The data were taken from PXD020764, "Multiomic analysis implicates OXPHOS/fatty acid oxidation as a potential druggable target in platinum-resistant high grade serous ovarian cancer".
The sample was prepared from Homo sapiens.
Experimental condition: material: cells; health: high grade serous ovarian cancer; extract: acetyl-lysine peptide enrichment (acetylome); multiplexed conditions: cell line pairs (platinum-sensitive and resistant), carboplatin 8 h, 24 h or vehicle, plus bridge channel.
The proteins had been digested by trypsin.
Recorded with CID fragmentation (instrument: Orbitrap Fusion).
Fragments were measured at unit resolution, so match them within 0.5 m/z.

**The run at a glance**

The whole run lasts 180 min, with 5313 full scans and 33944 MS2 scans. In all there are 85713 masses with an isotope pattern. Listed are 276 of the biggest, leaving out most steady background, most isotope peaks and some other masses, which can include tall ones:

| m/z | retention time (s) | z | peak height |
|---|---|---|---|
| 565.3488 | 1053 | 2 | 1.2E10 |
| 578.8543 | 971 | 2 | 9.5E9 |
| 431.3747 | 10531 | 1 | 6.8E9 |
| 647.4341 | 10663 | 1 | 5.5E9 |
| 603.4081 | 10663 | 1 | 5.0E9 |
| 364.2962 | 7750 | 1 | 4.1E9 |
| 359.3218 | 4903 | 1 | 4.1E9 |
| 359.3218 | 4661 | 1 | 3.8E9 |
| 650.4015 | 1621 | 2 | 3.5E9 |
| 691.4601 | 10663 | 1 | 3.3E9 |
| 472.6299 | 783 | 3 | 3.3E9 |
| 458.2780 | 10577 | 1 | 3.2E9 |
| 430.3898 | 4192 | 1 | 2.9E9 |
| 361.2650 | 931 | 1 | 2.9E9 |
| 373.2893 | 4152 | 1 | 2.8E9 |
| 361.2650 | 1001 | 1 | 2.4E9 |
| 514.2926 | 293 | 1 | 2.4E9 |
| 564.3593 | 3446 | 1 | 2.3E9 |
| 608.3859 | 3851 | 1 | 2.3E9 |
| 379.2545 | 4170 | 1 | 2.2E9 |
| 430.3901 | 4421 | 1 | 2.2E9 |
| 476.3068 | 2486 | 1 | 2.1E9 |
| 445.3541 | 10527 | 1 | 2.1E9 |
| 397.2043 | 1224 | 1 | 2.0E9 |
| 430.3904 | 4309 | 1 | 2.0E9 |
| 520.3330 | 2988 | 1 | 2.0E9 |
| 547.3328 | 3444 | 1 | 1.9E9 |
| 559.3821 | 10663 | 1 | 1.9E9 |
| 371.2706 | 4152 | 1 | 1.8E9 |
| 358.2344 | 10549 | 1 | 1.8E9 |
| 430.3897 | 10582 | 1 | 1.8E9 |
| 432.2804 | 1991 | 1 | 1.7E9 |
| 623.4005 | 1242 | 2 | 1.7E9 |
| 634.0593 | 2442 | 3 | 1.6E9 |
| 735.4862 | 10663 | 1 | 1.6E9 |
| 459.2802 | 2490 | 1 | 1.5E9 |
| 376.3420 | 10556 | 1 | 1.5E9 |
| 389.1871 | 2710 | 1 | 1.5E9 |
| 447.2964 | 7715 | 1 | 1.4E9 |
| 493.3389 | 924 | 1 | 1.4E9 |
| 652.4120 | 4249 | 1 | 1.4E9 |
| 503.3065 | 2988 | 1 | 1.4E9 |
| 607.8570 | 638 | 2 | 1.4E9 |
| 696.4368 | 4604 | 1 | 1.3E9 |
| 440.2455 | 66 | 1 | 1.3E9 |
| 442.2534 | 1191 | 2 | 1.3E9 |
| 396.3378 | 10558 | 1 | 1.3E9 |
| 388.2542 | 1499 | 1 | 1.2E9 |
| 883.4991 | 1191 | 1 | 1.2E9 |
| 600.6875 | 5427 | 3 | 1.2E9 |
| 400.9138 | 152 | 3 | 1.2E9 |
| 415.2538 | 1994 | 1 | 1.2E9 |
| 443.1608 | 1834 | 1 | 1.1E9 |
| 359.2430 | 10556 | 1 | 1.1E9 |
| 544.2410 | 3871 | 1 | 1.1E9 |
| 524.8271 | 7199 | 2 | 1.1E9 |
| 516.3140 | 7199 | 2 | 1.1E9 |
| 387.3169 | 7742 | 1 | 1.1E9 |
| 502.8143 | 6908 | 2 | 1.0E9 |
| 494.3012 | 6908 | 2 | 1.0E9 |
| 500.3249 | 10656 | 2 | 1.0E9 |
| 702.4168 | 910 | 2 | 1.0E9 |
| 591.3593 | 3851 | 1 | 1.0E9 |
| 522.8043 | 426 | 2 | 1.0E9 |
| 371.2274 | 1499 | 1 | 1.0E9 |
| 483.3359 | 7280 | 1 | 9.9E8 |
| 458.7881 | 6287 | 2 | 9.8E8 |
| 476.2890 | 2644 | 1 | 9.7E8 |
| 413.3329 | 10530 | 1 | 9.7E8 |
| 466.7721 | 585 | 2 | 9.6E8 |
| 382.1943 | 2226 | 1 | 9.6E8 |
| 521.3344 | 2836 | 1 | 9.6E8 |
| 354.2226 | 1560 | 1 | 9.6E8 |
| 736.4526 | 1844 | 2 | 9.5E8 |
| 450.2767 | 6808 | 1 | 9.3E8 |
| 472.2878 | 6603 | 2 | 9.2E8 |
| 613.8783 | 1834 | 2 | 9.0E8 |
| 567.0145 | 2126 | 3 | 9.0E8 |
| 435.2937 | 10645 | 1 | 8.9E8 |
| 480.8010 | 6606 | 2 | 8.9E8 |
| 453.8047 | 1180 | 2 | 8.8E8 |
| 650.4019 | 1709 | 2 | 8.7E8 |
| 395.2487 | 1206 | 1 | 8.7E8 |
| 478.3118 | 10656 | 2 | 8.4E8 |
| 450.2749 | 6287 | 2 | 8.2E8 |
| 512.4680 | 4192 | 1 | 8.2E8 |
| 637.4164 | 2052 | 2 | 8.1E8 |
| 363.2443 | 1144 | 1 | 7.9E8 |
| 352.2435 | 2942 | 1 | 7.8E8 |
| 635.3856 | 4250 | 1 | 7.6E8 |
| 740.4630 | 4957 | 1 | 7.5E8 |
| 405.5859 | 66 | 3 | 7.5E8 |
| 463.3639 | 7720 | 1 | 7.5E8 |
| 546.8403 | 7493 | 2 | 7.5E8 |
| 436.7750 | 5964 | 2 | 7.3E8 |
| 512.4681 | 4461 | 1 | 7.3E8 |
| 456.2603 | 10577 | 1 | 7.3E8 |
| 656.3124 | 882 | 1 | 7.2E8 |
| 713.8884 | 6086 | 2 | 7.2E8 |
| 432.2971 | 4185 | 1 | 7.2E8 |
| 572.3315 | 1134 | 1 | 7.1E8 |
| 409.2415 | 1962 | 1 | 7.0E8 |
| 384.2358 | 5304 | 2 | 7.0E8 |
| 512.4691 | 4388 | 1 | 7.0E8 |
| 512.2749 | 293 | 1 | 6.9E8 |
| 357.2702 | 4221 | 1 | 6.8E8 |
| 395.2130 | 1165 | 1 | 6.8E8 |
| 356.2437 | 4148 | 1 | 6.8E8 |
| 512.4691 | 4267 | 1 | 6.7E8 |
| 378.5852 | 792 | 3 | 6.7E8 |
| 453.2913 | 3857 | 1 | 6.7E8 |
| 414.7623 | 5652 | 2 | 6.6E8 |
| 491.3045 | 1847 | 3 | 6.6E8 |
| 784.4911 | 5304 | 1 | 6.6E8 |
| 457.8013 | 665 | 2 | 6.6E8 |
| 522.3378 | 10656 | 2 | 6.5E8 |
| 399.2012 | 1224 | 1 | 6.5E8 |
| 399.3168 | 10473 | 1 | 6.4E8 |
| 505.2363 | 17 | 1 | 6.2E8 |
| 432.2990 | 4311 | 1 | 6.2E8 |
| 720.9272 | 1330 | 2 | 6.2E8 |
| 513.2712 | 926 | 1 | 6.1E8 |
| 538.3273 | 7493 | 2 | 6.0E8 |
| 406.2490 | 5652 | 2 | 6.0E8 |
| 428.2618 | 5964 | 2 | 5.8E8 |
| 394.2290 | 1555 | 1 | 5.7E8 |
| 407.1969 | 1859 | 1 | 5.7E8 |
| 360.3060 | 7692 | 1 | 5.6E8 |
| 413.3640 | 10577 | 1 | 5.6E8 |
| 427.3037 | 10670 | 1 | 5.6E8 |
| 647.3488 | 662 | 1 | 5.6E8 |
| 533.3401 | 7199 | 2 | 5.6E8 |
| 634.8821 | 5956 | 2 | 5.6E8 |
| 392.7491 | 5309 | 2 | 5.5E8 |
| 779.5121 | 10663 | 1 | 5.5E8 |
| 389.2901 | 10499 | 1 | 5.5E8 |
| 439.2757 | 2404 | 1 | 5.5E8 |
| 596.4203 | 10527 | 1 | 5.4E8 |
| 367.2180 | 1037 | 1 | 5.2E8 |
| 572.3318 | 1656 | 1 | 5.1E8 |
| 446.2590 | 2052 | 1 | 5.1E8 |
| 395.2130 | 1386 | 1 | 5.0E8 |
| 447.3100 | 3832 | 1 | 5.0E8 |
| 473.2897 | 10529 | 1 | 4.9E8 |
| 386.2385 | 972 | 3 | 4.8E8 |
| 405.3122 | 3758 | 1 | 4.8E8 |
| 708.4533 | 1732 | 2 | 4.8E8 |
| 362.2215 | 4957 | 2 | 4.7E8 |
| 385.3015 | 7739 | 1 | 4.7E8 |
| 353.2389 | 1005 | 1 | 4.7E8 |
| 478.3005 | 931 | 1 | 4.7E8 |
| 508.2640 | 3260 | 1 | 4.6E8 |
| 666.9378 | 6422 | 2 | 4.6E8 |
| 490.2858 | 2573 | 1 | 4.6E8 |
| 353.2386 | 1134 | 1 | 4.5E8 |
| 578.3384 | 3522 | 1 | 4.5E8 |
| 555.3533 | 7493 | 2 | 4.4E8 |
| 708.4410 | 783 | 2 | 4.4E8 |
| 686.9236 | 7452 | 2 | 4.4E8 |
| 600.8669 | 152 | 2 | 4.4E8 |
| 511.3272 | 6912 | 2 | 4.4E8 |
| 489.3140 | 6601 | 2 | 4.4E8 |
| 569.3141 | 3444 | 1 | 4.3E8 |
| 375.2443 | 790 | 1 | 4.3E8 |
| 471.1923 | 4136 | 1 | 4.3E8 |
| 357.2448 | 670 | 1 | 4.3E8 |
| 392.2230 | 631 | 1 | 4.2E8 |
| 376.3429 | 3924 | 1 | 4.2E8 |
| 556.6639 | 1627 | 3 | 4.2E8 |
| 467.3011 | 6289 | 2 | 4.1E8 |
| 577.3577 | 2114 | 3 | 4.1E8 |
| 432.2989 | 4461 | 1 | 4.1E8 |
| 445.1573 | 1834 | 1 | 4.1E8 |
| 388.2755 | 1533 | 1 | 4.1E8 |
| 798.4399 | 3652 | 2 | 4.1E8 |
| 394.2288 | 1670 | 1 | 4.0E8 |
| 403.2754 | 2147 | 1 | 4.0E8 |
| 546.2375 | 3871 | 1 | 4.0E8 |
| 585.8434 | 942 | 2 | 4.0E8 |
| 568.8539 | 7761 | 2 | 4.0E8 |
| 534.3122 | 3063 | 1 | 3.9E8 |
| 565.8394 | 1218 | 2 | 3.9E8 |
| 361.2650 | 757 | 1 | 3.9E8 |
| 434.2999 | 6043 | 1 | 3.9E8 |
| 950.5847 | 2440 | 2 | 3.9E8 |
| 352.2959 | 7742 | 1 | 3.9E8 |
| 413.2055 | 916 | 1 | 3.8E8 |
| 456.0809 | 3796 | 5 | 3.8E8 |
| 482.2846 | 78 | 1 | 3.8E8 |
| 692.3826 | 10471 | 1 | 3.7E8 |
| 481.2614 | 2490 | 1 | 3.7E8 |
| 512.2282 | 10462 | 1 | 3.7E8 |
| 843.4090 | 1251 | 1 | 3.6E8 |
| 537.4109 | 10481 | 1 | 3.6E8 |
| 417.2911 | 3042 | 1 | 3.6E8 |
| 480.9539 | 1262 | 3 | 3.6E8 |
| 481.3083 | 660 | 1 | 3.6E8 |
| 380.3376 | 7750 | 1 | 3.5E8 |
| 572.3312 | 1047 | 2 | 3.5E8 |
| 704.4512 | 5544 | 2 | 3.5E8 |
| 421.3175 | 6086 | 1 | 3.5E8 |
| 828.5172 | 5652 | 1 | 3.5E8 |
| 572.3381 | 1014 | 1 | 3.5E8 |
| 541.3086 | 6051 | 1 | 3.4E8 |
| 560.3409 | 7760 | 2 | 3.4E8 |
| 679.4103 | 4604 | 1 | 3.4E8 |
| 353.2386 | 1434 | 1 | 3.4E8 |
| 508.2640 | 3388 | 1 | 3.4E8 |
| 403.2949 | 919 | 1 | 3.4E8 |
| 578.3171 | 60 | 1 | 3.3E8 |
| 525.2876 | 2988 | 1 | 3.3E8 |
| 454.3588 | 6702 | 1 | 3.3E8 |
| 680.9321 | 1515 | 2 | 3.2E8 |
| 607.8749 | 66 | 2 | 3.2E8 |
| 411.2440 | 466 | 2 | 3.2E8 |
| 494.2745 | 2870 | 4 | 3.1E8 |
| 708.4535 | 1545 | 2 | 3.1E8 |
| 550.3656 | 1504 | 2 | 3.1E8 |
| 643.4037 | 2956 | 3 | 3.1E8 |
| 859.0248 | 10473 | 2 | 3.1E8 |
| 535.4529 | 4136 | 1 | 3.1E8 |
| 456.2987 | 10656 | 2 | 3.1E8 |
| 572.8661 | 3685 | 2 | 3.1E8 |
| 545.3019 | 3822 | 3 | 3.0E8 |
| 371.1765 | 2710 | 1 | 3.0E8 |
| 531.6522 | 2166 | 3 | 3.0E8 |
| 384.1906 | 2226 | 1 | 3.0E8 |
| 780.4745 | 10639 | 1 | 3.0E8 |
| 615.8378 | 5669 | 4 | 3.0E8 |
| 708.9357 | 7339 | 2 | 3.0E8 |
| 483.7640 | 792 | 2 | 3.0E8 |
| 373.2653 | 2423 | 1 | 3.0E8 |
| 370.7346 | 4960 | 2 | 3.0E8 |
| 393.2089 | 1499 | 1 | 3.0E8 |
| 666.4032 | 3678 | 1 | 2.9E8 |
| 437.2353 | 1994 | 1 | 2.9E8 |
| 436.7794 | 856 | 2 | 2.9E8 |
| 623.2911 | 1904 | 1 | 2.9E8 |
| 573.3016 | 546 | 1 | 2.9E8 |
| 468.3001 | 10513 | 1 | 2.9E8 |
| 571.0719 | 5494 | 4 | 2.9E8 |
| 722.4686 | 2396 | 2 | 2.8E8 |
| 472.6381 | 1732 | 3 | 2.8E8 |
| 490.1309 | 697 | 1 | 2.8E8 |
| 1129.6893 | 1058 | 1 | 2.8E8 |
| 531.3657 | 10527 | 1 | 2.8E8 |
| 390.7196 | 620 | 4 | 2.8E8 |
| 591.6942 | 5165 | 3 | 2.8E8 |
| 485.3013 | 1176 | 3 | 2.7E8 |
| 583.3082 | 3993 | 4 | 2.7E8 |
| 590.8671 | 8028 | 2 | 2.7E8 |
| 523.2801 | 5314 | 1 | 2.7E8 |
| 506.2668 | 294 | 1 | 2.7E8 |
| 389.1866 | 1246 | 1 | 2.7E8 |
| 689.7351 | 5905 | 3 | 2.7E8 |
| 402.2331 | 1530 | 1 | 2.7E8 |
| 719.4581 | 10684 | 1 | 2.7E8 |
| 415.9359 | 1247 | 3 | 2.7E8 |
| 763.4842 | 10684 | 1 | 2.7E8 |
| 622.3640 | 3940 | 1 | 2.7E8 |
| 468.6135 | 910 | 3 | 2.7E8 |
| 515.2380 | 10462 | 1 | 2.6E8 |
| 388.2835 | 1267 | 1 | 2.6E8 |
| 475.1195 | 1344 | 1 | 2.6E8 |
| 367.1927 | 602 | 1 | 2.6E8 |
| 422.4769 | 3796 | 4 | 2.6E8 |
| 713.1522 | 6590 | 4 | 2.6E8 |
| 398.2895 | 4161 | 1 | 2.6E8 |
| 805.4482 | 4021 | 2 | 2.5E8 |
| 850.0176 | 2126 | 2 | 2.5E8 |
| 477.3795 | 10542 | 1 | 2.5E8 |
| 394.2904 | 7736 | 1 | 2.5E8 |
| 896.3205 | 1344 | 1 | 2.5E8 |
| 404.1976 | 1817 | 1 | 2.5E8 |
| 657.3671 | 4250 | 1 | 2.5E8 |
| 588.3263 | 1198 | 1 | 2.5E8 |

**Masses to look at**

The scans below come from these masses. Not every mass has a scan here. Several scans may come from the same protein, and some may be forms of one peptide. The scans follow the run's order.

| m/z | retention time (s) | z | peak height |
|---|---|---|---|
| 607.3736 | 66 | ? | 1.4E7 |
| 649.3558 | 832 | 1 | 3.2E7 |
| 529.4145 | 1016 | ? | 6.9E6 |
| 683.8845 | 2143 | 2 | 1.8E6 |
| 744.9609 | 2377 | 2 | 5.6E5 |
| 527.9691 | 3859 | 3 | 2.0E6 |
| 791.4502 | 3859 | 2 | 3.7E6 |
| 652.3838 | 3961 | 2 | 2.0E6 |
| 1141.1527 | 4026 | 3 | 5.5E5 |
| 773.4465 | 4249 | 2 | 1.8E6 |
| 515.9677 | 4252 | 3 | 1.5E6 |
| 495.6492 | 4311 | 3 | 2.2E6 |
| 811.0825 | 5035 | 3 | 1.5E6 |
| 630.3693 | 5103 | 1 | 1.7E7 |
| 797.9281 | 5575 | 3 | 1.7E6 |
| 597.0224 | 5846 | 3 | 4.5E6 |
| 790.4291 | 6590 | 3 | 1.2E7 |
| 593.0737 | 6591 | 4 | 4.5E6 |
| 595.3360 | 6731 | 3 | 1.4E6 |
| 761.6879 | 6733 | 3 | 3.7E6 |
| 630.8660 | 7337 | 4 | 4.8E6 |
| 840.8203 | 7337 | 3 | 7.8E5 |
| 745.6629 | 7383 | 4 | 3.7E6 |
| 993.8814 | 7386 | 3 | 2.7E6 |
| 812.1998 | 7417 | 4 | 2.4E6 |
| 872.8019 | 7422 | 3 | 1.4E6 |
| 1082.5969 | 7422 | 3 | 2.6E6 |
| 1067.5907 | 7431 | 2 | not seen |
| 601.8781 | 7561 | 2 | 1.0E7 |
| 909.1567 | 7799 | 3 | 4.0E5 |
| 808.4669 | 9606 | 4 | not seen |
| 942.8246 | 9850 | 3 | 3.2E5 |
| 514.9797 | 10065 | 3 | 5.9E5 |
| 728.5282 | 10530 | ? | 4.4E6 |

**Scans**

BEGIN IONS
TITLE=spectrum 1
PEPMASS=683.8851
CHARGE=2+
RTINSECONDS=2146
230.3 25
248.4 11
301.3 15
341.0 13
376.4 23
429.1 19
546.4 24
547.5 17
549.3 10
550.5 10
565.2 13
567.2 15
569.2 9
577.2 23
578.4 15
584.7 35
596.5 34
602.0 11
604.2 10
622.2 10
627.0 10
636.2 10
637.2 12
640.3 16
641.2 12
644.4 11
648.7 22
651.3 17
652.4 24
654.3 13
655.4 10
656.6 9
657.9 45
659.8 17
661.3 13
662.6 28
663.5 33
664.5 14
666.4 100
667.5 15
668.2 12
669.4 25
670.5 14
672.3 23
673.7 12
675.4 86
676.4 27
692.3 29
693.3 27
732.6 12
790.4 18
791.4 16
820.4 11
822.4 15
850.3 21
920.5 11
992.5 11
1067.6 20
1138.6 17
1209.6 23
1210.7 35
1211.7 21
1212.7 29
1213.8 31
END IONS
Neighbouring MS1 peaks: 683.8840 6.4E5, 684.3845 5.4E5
Matches:
1. [+229.1629]-AFEDEK[+42.0106]K[+229.1629] | secure
Annotated peaks:
- 376.4: y1+
- 546.4: y2+
- 549.3: a3+
- 577.2: b3+
- 692.3: b4+
- 790.4: y4+

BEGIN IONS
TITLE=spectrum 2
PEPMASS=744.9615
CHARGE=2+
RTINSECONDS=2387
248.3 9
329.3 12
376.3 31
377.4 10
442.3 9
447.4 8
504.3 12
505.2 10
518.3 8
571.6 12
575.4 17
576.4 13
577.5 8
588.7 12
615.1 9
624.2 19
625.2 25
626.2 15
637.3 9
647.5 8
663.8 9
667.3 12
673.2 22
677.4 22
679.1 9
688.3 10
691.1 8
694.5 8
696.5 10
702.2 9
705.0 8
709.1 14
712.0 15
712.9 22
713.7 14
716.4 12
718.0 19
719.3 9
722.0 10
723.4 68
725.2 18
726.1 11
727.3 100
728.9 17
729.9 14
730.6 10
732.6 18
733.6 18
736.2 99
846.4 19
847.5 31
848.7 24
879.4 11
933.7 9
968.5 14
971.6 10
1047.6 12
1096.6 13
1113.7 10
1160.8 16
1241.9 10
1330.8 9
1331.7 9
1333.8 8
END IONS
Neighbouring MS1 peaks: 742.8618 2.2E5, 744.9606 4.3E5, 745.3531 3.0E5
Matches:
1. [+229.1629]-VINSSAK[+42.0106]AAK[+229.1629] | secure
Annotated peaks:
- 329.3: b1+
- 376.3: y1+
- 377.4: y1+ M+1
- 442.3: b2+
- 447.4: y2+
- 518.3: y3+
- 625.2: b4-H2O+
- 688.3: y4+
- 736.2: parent-H2O++
- 846.4: y6+
- 933.7: y7+
- 971.6: b7+
- 1047.6: y8+
- 1096.6: b9-NH3+
- 1113.7: b9+
- 1160.8: y9+

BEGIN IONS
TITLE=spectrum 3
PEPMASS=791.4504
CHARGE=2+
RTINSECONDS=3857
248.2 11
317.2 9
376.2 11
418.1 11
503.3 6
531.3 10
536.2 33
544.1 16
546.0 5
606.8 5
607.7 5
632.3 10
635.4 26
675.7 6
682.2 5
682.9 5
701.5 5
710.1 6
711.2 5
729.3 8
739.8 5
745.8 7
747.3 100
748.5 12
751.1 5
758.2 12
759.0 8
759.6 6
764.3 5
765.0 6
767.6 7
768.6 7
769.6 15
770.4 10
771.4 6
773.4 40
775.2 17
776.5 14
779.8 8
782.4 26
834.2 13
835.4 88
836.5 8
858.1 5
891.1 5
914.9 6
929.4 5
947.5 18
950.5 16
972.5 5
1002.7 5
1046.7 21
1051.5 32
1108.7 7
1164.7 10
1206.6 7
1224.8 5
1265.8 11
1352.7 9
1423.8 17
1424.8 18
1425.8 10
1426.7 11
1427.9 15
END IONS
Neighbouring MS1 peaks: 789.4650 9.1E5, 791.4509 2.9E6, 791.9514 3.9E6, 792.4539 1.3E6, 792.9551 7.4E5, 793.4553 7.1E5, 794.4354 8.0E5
Matches:
1. [+229.1629]-STLTDSLVC[+57.0215]K[+229.1629] | secure
Annotated peaks:
- 317.2: b1+
- 376.2: y1+
- 418.1: b2+
- 503.3: a3+
- 531.3: b3+
- 536.2: y2+
- 632.3: b4+
- 635.4: y3+
- 729.3: b5-H2O+
- 747.3: b5+
- 782.4: parent-H2O++
- 834.2: b6+
- 835.4: y5+
- 836.5: y5+ M+1
- 929.4: b7-H2O+
- 947.5: b7+
- 950.5: y6+
- 1046.7: b8+
- 1051.5: y7+
- 1164.7: y8+
- 1206.6: b9+
- 1265.8: y9+

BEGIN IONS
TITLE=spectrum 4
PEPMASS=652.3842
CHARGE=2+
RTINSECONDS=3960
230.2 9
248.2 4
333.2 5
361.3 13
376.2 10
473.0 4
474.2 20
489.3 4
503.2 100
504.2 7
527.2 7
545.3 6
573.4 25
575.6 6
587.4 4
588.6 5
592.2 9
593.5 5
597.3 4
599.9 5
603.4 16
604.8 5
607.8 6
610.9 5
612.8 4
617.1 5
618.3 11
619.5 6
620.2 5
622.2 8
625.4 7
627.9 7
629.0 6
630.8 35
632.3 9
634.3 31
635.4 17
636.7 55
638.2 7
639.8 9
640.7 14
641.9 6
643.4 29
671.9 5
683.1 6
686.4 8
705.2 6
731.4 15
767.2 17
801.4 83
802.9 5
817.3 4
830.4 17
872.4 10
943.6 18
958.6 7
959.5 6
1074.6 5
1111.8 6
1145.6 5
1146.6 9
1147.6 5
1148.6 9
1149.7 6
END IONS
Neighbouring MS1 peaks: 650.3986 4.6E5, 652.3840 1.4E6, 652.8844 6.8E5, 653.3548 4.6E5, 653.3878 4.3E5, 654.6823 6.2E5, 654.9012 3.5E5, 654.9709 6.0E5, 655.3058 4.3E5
Matches:
1. [+229.1629]-MLVIDASK[+42.0106]R | secure
Annotated peaks:
- 333.2: a1+
- 361.3: b1+
- 474.2: b2+
- 503.2: y4+
- 504.2: y4+ M+1
- 545.3: a3+
- 573.4: b3+
- 618.3: y5+
- 619.5: y5+ M+1
- 643.4: parent-H2O++
- 686.4: b4+
- 731.4: y6+
- 801.4: b5+
- 830.4: y7+
- 872.4: b6+
- 943.6: y8+

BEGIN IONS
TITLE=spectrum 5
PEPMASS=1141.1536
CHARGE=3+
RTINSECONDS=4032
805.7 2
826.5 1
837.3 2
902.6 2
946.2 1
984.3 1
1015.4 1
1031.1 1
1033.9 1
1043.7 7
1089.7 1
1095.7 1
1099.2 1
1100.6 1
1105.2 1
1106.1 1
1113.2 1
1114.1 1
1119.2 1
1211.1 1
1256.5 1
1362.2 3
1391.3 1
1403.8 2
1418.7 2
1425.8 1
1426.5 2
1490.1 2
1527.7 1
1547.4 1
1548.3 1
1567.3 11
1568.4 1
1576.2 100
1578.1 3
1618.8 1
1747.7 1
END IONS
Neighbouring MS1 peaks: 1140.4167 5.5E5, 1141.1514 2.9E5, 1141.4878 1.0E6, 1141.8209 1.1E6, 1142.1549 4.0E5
Matches:
1. [+229.1629]-ENENGEEEEEEAEFGEEDLFHQQGDPR | probable
Annotated peaks:
- 1490.1: b23++

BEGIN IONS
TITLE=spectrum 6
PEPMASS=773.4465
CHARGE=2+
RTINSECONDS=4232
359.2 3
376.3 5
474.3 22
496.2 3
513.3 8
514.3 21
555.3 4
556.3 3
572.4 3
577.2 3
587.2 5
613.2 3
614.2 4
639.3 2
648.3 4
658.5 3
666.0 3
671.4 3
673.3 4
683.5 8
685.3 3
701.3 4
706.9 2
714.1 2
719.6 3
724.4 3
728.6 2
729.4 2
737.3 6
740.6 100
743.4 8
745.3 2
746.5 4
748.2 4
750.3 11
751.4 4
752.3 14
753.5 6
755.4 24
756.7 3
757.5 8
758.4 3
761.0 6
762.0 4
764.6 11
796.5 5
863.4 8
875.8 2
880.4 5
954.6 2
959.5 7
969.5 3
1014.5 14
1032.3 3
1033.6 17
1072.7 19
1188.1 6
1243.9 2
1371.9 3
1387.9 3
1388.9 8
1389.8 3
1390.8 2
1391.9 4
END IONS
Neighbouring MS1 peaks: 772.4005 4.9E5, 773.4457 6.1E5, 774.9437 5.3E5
Matches:
1. [+229.1629]-EDLYLK[+42.0106]PIQR | secure
Annotated peaks:
- 359.2: b1+
- 474.3: b2+
- 513.3: y4+
- 587.2: b3+
- 683.5: y5+
- 750.3: b4+
- 751.4: b4+ M+1
- 764.6: parent-H2O++
- 796.5: y6+
- 863.4: b5+
- 959.5: y7+
- 1033.6: b6+
- 1072.7: y8+
- 1371.9: b9+

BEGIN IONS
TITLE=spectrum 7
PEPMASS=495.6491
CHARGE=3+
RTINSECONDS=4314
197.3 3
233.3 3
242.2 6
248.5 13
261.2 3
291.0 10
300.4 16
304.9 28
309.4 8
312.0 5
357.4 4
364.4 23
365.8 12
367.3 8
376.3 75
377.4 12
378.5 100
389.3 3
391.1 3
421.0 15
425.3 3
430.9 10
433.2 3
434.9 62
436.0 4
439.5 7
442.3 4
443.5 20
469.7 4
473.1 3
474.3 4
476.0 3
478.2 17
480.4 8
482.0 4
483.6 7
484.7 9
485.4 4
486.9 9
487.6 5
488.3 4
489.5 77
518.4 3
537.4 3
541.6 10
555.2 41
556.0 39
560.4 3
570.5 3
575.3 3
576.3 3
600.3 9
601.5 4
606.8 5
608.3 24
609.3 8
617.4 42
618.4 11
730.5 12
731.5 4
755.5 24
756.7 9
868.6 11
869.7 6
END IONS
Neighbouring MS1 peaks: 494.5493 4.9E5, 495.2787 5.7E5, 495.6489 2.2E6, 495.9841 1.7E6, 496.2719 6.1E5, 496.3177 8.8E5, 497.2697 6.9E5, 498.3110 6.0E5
Matches:
1. [+229.1629]-HQLFLQLK[+229.1629] | secure
Annotated peaks:
- 248.5: b2++
- 304.9: b3++
- 309.4: y3++
- 365.8: y4++
- 367.3: b1+
- 376.3: y1+
- 377.4: y1+ M+1
- 378.5: b4++
- 434.9: b5++
- 439.5: y5++
- 478.2: b2-NH3+
- 555.2: b7++
- 608.3: b3+
- 609.3: b3+ M+1
- 617.4: y3+
- 618.4: y3+ M+1
- 730.5: y4+
- 731.5: y4+ M+1
- 755.5: b4+
- 868.6: b5+
- 869.7: b5+ M+1

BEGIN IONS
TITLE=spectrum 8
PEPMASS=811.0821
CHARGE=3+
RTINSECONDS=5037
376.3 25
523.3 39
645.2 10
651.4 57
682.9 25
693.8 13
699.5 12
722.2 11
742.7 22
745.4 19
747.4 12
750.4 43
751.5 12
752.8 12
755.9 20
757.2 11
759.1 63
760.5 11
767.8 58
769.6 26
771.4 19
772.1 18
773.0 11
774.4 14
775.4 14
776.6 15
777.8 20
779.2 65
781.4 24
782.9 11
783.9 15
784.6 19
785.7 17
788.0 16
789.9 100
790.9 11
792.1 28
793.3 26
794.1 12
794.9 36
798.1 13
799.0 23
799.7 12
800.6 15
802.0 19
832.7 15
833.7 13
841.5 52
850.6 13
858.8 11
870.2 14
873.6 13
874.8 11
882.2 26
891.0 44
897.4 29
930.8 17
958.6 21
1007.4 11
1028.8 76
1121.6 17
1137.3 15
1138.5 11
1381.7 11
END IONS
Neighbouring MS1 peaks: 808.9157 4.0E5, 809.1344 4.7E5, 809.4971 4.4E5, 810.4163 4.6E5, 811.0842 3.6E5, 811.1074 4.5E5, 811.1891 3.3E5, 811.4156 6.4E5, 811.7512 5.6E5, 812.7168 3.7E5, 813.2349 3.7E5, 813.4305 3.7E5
Matches:
1. [+229.1629]-NSDADFQNNEK[+42.0106]FVQFK[+229.1629] | secure
Annotated peaks:
- 376.3: y1+
- 523.3: y2+
- 651.4: y3+
- 682.9: b10++
- 750.4: y4+
- 751.5: y4+ M+1
- 767.8: b11++
- 841.5: b12++
- 850.6: y11++
- 891.0: b13++
- 897.4: y5+
- 1007.4: b7+
- 1028.8: b15++
- 1121.6: b8+

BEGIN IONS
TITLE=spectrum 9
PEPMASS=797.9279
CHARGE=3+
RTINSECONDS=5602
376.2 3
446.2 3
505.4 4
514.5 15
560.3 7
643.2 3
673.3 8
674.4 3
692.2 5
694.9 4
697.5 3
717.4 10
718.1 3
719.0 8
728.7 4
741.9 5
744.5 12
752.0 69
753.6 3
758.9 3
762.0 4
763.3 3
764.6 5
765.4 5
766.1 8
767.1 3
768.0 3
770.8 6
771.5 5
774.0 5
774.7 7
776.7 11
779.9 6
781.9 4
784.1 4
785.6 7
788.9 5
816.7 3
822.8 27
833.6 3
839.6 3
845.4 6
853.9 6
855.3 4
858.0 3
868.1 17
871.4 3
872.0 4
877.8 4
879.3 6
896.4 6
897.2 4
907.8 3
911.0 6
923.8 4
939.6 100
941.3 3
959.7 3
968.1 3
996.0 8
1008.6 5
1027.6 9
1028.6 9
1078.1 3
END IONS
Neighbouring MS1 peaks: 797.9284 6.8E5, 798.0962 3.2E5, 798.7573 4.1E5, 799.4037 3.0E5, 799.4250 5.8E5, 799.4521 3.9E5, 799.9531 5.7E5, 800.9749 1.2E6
Matches: no confident match

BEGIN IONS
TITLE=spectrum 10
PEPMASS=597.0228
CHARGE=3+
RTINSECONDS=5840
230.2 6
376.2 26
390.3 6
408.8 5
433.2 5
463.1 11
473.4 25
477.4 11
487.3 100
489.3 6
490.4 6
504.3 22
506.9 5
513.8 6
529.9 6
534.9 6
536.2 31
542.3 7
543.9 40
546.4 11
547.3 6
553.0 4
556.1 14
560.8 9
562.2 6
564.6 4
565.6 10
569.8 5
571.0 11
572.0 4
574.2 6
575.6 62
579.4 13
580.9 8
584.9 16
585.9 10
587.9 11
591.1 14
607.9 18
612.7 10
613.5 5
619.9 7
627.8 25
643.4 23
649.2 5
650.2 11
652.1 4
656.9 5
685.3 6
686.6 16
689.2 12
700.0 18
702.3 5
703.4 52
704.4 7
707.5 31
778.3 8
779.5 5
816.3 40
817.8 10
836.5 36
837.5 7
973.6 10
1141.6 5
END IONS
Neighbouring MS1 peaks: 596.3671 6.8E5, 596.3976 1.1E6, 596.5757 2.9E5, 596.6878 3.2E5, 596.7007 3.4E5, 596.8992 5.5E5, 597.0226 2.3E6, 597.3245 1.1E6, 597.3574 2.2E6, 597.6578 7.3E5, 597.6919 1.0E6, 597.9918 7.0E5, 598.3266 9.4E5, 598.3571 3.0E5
Matches:
1. [+229.1629]-LQAFFHIQAQK[+229.1629] | secure
Annotated peaks:
- 376.2: y1+
- 408.8: y5++
- 477.4: y6++
- 487.3: b6++
- 504.3: y2+
- 542.3: b3+
- 543.9: b7++
- 591.1: parent-H2O+++
- 607.9: b8++
- 643.4: b9++
- 703.4: y4+
- 704.4: y4+ M+1
- 707.5: b10++
- 816.3: y5+
- 836.5: b5+
- 837.5: b5+ M+1
- 973.6: b6+

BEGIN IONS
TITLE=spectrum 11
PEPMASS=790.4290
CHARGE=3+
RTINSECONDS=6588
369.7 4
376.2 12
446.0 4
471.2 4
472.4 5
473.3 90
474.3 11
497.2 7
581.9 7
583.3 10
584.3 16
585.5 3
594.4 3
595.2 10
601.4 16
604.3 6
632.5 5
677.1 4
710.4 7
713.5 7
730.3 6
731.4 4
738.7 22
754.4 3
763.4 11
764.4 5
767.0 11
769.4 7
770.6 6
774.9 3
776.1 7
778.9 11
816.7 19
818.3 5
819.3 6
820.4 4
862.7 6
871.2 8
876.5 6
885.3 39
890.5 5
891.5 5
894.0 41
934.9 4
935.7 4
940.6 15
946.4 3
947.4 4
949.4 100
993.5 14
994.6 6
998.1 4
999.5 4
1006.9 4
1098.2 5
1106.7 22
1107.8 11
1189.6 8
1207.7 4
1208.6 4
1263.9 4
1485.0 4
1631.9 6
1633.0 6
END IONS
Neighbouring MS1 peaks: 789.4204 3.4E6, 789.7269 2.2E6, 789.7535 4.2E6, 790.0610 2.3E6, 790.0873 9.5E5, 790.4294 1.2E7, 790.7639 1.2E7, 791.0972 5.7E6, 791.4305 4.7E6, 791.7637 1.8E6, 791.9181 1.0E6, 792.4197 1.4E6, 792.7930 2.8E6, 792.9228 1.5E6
Matches:
1. [+229.1629]-QLYEMVLTYNFHQPK[+229.1629] | secure
Annotated peaks:
- 369.7: y4++
- 376.2: y1+
- 471.2: b2+
- 473.3: y2+
- 474.3: y2+ M+1
- 581.9: y7++
- 583.3: y3-H2O+
- 584.3: y3-NH3+
- 585.5: y3-NH3+ M+1
- 595.2: b8-H2O++
- 601.4: y3+
- 604.3: b8++
- 632.5: y8++
- 738.7: y10++
- 763.4: b4+
- 764.4: b4+ M+1
- 816.7: b11++
- 885.3: b12++ or y5+
- 949.4: b13++
- 993.5: b6+
- 994.6: b6+ M+1
- 999.5: y6+
- 1106.7: b7+
- 1107.8: b7+ M+1
- 1189.6: b8-H2O+
- 1207.7: b8+
- 1208.6: b8+ M+1
- 1631.9: b11+
- 1633.0: b11+ M+1

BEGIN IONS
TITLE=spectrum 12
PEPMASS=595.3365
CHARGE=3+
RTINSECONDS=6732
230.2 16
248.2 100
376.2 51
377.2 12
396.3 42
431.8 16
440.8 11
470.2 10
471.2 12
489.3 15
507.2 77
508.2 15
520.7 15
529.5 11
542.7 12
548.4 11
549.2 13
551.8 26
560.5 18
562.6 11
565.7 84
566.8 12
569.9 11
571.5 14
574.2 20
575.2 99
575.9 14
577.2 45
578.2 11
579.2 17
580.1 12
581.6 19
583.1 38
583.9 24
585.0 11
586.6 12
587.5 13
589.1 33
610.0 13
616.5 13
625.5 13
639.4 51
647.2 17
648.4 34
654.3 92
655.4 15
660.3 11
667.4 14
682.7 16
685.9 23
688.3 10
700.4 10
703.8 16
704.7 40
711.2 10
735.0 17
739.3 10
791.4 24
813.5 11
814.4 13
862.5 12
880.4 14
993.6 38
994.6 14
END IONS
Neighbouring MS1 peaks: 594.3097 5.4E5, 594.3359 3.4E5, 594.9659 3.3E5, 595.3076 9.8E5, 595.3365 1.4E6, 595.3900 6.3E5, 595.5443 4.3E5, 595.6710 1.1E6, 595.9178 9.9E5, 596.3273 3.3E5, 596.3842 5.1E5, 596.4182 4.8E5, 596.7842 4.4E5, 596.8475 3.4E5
Matches:
1. [+229.1629]-SLWYTLHFMK[+229.1629] | probable
Annotated peaks:
- 376.2: y1+
- 377.2: y1+ M+1
- 396.3: y4++
- 431.8: b5-H2O++
- 440.8: b5++
- 507.2: y2+
- 508.2: y2+ M+1
- 565.7: b7++
- 639.4: b8++
- 654.3: y3+
- 655.4: y3+ M+1
- 704.7: b9++
- 791.4: y4+
- 880.4: b5+
- 993.6: b6+
- 994.6: b6+ M+1

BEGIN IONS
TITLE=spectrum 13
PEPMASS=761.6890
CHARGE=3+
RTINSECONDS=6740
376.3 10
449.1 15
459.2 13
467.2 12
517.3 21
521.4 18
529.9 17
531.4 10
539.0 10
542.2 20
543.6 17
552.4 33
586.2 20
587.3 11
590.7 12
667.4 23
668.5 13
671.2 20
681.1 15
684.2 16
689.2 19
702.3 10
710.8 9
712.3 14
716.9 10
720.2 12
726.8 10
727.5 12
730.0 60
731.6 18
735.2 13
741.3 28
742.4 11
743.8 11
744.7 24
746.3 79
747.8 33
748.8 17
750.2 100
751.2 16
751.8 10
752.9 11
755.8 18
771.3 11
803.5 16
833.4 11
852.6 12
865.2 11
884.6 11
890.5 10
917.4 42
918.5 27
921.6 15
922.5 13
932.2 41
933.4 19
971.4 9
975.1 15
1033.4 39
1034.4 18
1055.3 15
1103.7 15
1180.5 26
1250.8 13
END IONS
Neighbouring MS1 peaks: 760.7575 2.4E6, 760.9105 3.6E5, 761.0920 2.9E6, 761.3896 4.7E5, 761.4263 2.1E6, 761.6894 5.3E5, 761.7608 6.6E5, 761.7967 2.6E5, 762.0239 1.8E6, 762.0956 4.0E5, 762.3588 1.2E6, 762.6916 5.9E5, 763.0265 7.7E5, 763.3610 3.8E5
Matches:
1. [+229.1629]-LAQFNNWFTWC[+57.0215]HNC[+57.0215]R | secure
Annotated peaks:
- 449.1: y3+
- 517.3: y7++
- 542.2: b3+
- 552.4: b7++
- 586.2: y4+
- 590.7: y8++
- 689.2: b4+
- 746.3: y5+
- 755.8: parent-H2O+++
- 803.5: b5+
- 917.4: b6+
- 918.5: b6+ M+1
- 932.2: y6+
- 933.4: y6+ M+1
- 975.1: b13++
- 1033.4: y7+
- 1034.4: y7+ M+1
- 1103.7: b7+
- 1180.5: y8+

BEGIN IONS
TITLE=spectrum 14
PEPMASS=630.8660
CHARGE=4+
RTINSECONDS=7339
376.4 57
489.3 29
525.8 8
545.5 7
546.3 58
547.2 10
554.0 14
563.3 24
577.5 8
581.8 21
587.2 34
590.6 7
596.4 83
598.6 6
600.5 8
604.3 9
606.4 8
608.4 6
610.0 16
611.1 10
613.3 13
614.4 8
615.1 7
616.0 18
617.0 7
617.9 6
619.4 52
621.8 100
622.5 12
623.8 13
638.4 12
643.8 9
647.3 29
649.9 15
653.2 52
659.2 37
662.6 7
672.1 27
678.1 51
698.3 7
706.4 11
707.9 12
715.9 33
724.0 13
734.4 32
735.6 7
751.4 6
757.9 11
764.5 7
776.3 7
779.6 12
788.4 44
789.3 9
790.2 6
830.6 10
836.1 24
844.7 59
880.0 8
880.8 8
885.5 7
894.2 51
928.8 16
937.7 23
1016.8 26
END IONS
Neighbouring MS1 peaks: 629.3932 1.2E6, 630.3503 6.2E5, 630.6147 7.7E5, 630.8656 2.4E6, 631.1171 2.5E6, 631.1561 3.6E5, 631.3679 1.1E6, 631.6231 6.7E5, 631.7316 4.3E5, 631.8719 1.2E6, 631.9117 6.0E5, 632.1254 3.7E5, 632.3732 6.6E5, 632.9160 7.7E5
Matches:
1. [+229.1629]-GRFYAFGRVFSGLVSTGLK[+229.1629] | secure
Annotated peaks:
- 376.4: y1+
- 489.3: y2+
- 546.3: y3+
- 547.2: y3+ M+1
- 596.4: b14+++
- 619.4: y10++
- 647.3: y4+
- 659.2: b16+++
- 678.1: b17+++
- 715.9: b10++
- 734.4: y5+
- 735.6: y5+ M+1
- 788.4: b12++
- 844.7: b13++
- 894.2: b14++
- 937.7: b15++
- 1016.8: b17++

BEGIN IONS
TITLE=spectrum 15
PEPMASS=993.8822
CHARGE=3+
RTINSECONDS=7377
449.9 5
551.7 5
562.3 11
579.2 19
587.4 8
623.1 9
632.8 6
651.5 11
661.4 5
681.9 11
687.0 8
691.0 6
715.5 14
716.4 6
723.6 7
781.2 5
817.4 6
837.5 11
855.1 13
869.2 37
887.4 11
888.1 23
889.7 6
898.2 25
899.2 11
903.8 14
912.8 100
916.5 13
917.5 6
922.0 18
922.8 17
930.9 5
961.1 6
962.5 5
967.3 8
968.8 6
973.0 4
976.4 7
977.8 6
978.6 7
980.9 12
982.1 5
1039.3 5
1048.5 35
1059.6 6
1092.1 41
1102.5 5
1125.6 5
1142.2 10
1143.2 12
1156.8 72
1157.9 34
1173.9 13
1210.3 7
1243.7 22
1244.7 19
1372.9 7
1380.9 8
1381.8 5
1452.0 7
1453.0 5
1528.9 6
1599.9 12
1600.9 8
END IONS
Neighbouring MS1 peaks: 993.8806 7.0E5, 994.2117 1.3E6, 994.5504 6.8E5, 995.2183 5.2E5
Matches:
1. [+229.1629]-AGQMVTVWAAGAGVAHSPPSTLVWK[+229.1629] | secure
Annotated peaks:
- 562.3: y2+
- 579.2: y8++
- 651.5: b11++
- 661.4: y3+
- 687.0: b12++
- 691.0: y10++
- 715.5: b13++
- 817.4: b6+
- 869.2: b16++
- 912.8: b17++
- 916.5: b7+
- 917.5: b7+ M+1
- 961.1: b18++
- 962.5: y6+
- 1059.6: y7+
- 1102.5: b8+
- 1156.8: y8+
- 1157.9: y8+ M+1
- 1243.7: y9+
- 1372.9: b12+
- 1380.9: y10+
- 1381.8: y10+ M+1
- 1452.0: y11+
- 1453.0: y11+ M+1
- 1528.9: b14+
- 1599.9: b15+
- 1600.9: b15+ M+1

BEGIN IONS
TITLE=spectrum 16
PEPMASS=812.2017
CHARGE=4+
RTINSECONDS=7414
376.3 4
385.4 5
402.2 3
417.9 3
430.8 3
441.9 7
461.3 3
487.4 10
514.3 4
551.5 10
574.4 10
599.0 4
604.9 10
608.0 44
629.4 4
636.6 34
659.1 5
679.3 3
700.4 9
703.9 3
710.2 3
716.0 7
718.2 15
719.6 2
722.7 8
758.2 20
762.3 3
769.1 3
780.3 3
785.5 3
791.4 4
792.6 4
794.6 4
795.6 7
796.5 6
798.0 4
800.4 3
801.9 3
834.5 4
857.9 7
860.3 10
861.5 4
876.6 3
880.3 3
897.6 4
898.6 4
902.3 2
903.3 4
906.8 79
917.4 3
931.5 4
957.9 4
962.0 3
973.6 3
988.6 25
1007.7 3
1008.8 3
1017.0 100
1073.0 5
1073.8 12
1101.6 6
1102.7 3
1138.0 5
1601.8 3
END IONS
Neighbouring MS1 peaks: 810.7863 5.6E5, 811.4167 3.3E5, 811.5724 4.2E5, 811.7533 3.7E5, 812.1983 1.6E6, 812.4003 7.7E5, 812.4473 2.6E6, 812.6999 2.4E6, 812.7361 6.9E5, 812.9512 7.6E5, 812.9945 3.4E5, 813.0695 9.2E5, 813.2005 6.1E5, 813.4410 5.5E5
Matches:
1. [+229.1629]-NVASVC[+57.0215]LQIGYPTVASVPHSIINGYK[+229.1629] | secure
Annotated peaks:
- 376.3: y1+
- 487.4: b7++
- 514.3: b3+
- 551.5: b8++
- 604.9: y15+++
- 608.0: b9++
- 629.4: y9++
- 636.6: b10++
- 700.4: b5+
- 718.2: b11++
- 758.2: y12++
- 860.3: b6+
- 906.8: y15++
- 973.6: b7+
- 1017.0: y17++
- 1073.0: y18++
- 1101.6: b8+
- 1102.7: b8+ M+1

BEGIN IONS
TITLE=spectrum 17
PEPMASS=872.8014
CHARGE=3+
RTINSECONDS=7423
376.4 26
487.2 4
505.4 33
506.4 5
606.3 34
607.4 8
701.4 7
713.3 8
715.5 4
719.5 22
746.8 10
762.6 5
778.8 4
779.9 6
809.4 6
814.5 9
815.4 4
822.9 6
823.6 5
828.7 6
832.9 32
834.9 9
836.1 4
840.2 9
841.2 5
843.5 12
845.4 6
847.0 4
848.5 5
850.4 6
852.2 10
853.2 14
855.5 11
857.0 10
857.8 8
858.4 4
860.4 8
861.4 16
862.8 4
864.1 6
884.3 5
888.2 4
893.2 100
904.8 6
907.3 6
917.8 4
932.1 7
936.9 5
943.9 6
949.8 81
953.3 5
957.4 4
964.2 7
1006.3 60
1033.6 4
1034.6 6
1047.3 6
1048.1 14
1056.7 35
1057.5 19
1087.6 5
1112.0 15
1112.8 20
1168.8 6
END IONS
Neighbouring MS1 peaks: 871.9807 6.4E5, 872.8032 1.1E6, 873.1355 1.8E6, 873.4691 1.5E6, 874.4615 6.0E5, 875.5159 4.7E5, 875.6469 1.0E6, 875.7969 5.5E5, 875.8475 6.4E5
Matches:
1. [+229.1629]-ELAK[+42.0106]YEYMEEQVILTEK[+229.1629] | secure
Annotated peaks:
- 376.4: y1+
- 505.4: y2+
- 506.4: y2+ M+1
- 606.3: y3+
- 607.4: y3+ M+1
- 701.4: y4-H2O+
- 713.3: b4+
- 719.5: y4+
- 814.5: y5-H2O+
- 815.4: y5-H2O+ M+1
- 832.9: y5+
- 834.9: b11-NH3++ or b11-H2O++
- 843.5: b11++
- 893.2: b12++
- 949.8: b13++
- 1006.3: b14++
- 1056.7: b15++
- 1168.8: b7+

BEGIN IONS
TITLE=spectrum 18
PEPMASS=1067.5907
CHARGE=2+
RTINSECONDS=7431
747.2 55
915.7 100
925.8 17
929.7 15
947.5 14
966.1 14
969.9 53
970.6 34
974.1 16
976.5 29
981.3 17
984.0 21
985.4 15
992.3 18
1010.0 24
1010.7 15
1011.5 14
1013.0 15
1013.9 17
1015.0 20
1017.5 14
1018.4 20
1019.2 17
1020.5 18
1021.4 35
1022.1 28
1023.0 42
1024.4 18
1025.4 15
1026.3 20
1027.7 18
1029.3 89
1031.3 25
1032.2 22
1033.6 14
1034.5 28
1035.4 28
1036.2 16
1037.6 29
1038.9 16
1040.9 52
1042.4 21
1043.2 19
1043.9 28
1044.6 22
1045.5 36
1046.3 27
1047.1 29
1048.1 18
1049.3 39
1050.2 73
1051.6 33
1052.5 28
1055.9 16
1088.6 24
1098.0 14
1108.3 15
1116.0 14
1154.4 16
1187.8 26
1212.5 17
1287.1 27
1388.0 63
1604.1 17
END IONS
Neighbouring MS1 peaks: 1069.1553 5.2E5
Relative to scan 3, this peptide measures about 552.28 Da heavier. Recurring here: that scan's b5+ and b7+. Moved by the same mass: that scan's y2+ to 1088.6 (y10+ here), y3+ to 1187.8 (y11+ here), y5+ to 1388.0 (y13+ here), y7+ to 1604.1 (y15+ here).
Matches:
1. [+229.1629]-STLTDSLVC[+57.0215]K[+42.0106]AGIIASAR | uncertain
Annotated peaks:
- 747.2: b5+
- 929.7: b7-H2O+
- 947.5: b7+
- 1088.6: y10+
- 1187.8: y11+
- 1388.0: y13+
- 1604.1: y15+

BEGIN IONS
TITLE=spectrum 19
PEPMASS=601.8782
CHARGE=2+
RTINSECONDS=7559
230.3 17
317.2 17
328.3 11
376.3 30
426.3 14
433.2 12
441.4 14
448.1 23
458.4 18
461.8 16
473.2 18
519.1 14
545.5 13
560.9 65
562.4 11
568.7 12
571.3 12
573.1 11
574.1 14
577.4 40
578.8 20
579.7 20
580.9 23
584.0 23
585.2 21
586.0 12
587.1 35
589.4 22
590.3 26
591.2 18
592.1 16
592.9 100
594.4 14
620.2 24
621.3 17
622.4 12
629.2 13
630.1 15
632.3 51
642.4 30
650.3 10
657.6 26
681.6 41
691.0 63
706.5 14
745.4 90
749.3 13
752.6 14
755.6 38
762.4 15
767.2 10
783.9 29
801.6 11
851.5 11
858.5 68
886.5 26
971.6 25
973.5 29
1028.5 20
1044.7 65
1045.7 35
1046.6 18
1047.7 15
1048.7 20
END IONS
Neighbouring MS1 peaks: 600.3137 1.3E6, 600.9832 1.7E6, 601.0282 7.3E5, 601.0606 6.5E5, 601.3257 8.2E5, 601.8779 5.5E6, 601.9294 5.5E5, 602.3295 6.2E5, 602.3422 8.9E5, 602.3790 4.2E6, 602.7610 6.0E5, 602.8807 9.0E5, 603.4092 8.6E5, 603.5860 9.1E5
Matches:
1. [+229.1629]-SMLALLLGR | secure
Annotated peaks:
- 317.2: b1+
- 448.1: b2+
- 458.4: y4+
- 571.3: y5+
- 592.9: parent-H2O++
- 632.3: b4+
- 642.4: y6+
- 745.4: b5+
- 755.6: y7+
- 858.5: b6+
- 886.5: y8+
- 971.6: b7+
- 1028.5: b8+

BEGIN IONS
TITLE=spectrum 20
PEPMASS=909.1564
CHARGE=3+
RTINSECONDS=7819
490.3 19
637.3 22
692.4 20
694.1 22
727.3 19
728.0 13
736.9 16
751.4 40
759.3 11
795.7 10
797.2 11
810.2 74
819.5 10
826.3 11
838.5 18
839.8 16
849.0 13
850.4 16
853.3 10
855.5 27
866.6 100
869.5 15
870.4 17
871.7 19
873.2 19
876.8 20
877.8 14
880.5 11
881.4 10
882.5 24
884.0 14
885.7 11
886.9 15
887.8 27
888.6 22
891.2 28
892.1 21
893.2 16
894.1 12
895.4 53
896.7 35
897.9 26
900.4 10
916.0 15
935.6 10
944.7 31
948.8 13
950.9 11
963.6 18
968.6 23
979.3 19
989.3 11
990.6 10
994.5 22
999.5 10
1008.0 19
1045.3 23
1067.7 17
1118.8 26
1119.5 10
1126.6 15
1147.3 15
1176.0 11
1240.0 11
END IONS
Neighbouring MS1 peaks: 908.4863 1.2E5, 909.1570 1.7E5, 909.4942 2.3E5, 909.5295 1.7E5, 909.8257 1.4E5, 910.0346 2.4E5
Matches:
1. [+229.1629]-ELIC[+57.0215]HNQFSLFLVGSGGFGGK[+229.1629] | secure
Annotated peaks:
- 490.3: y3+
- 637.3: y4+
- 751.4: y6+
- 810.2: b11++
- 838.5: y7+
- 866.6: b12++
- 895.4: y8+
- 916.0: b13++
- 944.7: b14++
- 994.5: y9+
- 1118.8: b18++ or y19-H2O++

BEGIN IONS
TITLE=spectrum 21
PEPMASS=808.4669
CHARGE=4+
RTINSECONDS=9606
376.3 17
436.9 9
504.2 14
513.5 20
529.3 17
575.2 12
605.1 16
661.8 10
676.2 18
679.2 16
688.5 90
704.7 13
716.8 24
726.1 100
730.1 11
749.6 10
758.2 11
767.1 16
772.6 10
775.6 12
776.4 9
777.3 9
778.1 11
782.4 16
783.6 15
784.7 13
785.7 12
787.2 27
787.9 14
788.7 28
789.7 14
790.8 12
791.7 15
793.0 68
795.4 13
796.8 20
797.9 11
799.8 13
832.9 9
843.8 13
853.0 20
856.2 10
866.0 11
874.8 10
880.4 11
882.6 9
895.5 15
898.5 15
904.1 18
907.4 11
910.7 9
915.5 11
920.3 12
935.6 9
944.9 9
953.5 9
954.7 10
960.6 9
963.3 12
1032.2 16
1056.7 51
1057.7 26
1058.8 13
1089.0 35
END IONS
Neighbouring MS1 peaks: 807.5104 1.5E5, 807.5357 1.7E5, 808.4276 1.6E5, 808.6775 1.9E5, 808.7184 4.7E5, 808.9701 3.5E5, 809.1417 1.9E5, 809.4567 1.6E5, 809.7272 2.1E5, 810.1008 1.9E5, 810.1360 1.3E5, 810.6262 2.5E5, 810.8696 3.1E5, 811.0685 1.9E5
Matches:
1. [+229.1629]-RWLPAGDALLQM[+15.9949]ITIHLPSPVTAQK[+229.1629] | secure
Annotated peaks:
- 376.3: y1+
- 504.2: y2+
- 513.5: b7++
- 575.2: y3+
- 676.2: y4+
- 688.5: b16+++
- 726.1: b11++ or b17+++
- 775.6: y5+
- 782.4: b4+
- 856.2: b13++
- 963.3: b15++
- 1056.7: y8+
- 1057.7: y8+ M+1

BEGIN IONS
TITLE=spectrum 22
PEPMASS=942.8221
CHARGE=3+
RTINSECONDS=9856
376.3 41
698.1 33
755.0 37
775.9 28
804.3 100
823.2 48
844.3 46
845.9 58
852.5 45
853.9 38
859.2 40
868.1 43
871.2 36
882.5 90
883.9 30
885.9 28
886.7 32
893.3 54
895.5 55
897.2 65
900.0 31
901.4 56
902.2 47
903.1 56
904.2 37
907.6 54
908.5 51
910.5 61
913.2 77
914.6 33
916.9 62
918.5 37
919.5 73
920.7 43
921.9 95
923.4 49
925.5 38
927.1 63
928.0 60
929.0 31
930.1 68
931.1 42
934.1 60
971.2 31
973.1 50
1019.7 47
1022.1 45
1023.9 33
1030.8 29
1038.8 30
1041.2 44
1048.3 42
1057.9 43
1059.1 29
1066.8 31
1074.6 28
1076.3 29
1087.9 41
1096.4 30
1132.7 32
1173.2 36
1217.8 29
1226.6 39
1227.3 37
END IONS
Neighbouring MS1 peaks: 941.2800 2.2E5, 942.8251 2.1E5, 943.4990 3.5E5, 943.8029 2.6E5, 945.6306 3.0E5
Matches: unassigned

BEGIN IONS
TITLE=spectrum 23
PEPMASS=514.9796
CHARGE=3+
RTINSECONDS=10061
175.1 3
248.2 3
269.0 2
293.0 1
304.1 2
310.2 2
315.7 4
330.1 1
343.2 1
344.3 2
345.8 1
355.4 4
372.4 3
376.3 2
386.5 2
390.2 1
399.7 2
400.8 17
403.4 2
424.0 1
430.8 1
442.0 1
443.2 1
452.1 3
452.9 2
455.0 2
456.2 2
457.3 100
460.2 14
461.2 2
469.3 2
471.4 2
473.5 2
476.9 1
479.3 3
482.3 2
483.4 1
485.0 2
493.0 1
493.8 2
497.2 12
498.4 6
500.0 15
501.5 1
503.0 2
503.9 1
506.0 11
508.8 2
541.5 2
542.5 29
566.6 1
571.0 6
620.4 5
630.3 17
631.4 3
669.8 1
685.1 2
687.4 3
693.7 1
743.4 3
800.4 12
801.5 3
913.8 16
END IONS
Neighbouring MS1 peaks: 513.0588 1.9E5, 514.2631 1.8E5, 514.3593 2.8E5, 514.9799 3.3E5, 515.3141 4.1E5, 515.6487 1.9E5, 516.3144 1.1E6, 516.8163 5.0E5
Matches:
1. [+229.1629]-AILC[+57.0215]LLLGGVER | secure
Annotated peaks:
- 175.1: y1+
- 315.7: y6++
- 372.4: y7++
- 400.8: b5++
- 403.4: y3+
- 457.3: b6++
- 460.2: y4+
- 461.2: y4+ M+1
- 500.0: y9-H2O++
- 542.5: b8++
- 571.0: b9++
- 620.4: b10++
- 630.3: y6+
- 631.4: y6+ M+1
- 687.4: b4+
- 743.4: y7+
- 800.4: b5+
- 801.5: b5+ M+1

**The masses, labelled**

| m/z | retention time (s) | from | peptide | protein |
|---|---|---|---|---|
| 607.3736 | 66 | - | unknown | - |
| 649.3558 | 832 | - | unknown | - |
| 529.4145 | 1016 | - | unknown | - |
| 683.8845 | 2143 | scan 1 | [+229.1629]-AFEDEK[+42.0106]K[+229.1629] | PA2G4 |
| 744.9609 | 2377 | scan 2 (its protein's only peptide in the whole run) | [+229.1629]-VINSSAK[+42.0106]AAK[+229.1629] | GABPA (rests on one peptide) |
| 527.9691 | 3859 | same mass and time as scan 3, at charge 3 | [+229.1629]-STLTDSLVC[+57.0215]K[+229.1629] | EEF2 |
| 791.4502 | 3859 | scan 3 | [+229.1629]-STLTDSLVC[+57.0215]K[+229.1629] | EEF2 |
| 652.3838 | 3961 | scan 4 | [+229.1629]-MLVIDASK[+42.0106]R | MAPK8 |
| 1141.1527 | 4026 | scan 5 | [+229.1629]-ENENGEEEEEEAEFGEEDLFHQQGDPR | LMNB2 |
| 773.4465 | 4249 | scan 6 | [+229.1629]-EDLYLK[+42.0106]PIQR | EEF2 |
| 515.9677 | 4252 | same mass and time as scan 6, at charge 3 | [+229.1629]-EDLYLK[+42.0106]PIQR | EEF2 |
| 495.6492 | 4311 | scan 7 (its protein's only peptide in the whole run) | [+229.1629]-HQLFLQLK[+229.1629] | GPS2 (rests on one peptide) |
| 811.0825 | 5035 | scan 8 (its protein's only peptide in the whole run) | [+229.1629]-NSDADFQNNEK[+42.0106]FVQFK[+229.1629] | NSMCE2 (rests on one peptide) |
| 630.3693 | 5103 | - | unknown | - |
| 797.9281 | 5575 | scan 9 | unknown | - |
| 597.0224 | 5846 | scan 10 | [+229.1629]-LQAFFHIQAQK[+229.1629] | BAZ1A |
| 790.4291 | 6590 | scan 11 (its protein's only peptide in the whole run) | [+229.1629]-QLYEMVLTYNFHQPK[+229.1629] | TPP2 (rests on one peptide) |
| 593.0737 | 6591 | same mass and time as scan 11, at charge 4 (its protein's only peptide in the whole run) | [+229.1629]-QLYEMVLTYNFHQPK[+229.1629] | TPP2 (rests on one peptide) |
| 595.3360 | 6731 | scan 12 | [+229.1629]-SLWYTLHFMK[+229.1629] | MIOS |
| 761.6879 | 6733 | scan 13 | [+229.1629]-LAQFNNWFTWC[+57.0215]HNC[+57.0215]R | MIOS |
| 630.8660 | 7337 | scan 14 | [+229.1629]-GRFYAFGRVFSGLVSTGLK[+229.1629] | EEF2 |
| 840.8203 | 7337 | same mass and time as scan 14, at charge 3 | [+229.1629]-GRFYAFGRVFSGLVSTGLK[+229.1629] | EEF2 |
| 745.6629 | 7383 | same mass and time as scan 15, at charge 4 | [+229.1629]-AGQMVTVWAAGAGVAHSPPSTLVWK[+229.1629] | LMNB2 |
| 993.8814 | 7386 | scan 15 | [+229.1629]-AGQMVTVWAAGAGVAHSPPSTLVWK[+229.1629] | LMNB2 |
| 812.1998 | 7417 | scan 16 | [+229.1629]-NVASVC[+57.0215]LQIGYPTVASVPHSIINGYK[+229.1629] | RPLP0 |
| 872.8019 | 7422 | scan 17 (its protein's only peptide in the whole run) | [+229.1629]-ELAK[+42.0106]YEYMEEQVILTEK[+229.1629] | SAT1 (rests on one peptide) |
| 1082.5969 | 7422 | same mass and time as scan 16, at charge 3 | [+229.1629]-NVASVC[+57.0215]LQIGYPTVASVPHSIINGYK[+229.1629] | RPLP0 |
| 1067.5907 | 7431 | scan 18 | [+229.1629]-STLTDSLVC[+57.0215]K[+42.0106]AGIIASAR (uncertain) | EEF2, if the peptide is right |
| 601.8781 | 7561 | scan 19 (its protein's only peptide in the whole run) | [+229.1629]-SMLALLLGR | DCUN1D5 (rests on one peptide) |
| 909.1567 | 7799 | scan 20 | [+229.1629]-ELIC[+57.0215]HNQFSLFLVGSGGFGGK[+229.1629] | HSD17B4 |
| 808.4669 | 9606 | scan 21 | [+229.1629]-RWLPAGDALLQM[+15.9949]ITIHLPSPVTAQK[+229.1629] | EEF2 |
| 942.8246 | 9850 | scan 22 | unknown | - |
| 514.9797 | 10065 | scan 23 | [+229.1629]-AILC[+57.0215]LLLGGVER | MCM3 |
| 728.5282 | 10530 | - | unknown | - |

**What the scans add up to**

- Scans 3, 6, 14 and 21: 4 peptides of Elongation factor 2 (EEF2, P13639). These scans cover residues 33-42, 342-366, 408-426 and 440-449 of its 858 residues. Scan 18 may belong here too.
- Scans 5 and 15: 2 peptides of Lamin-B2 (LMNB2, Q03252). These scans cover residues 525-549 and 585-611 of its 620 residues.
- Scans 12 and 13: 2 peptides of GATOR2 complex protein MIOS (MIOS, Q9NXC5). These scans cover residues 425-434 and 817-831 of its 875 residues.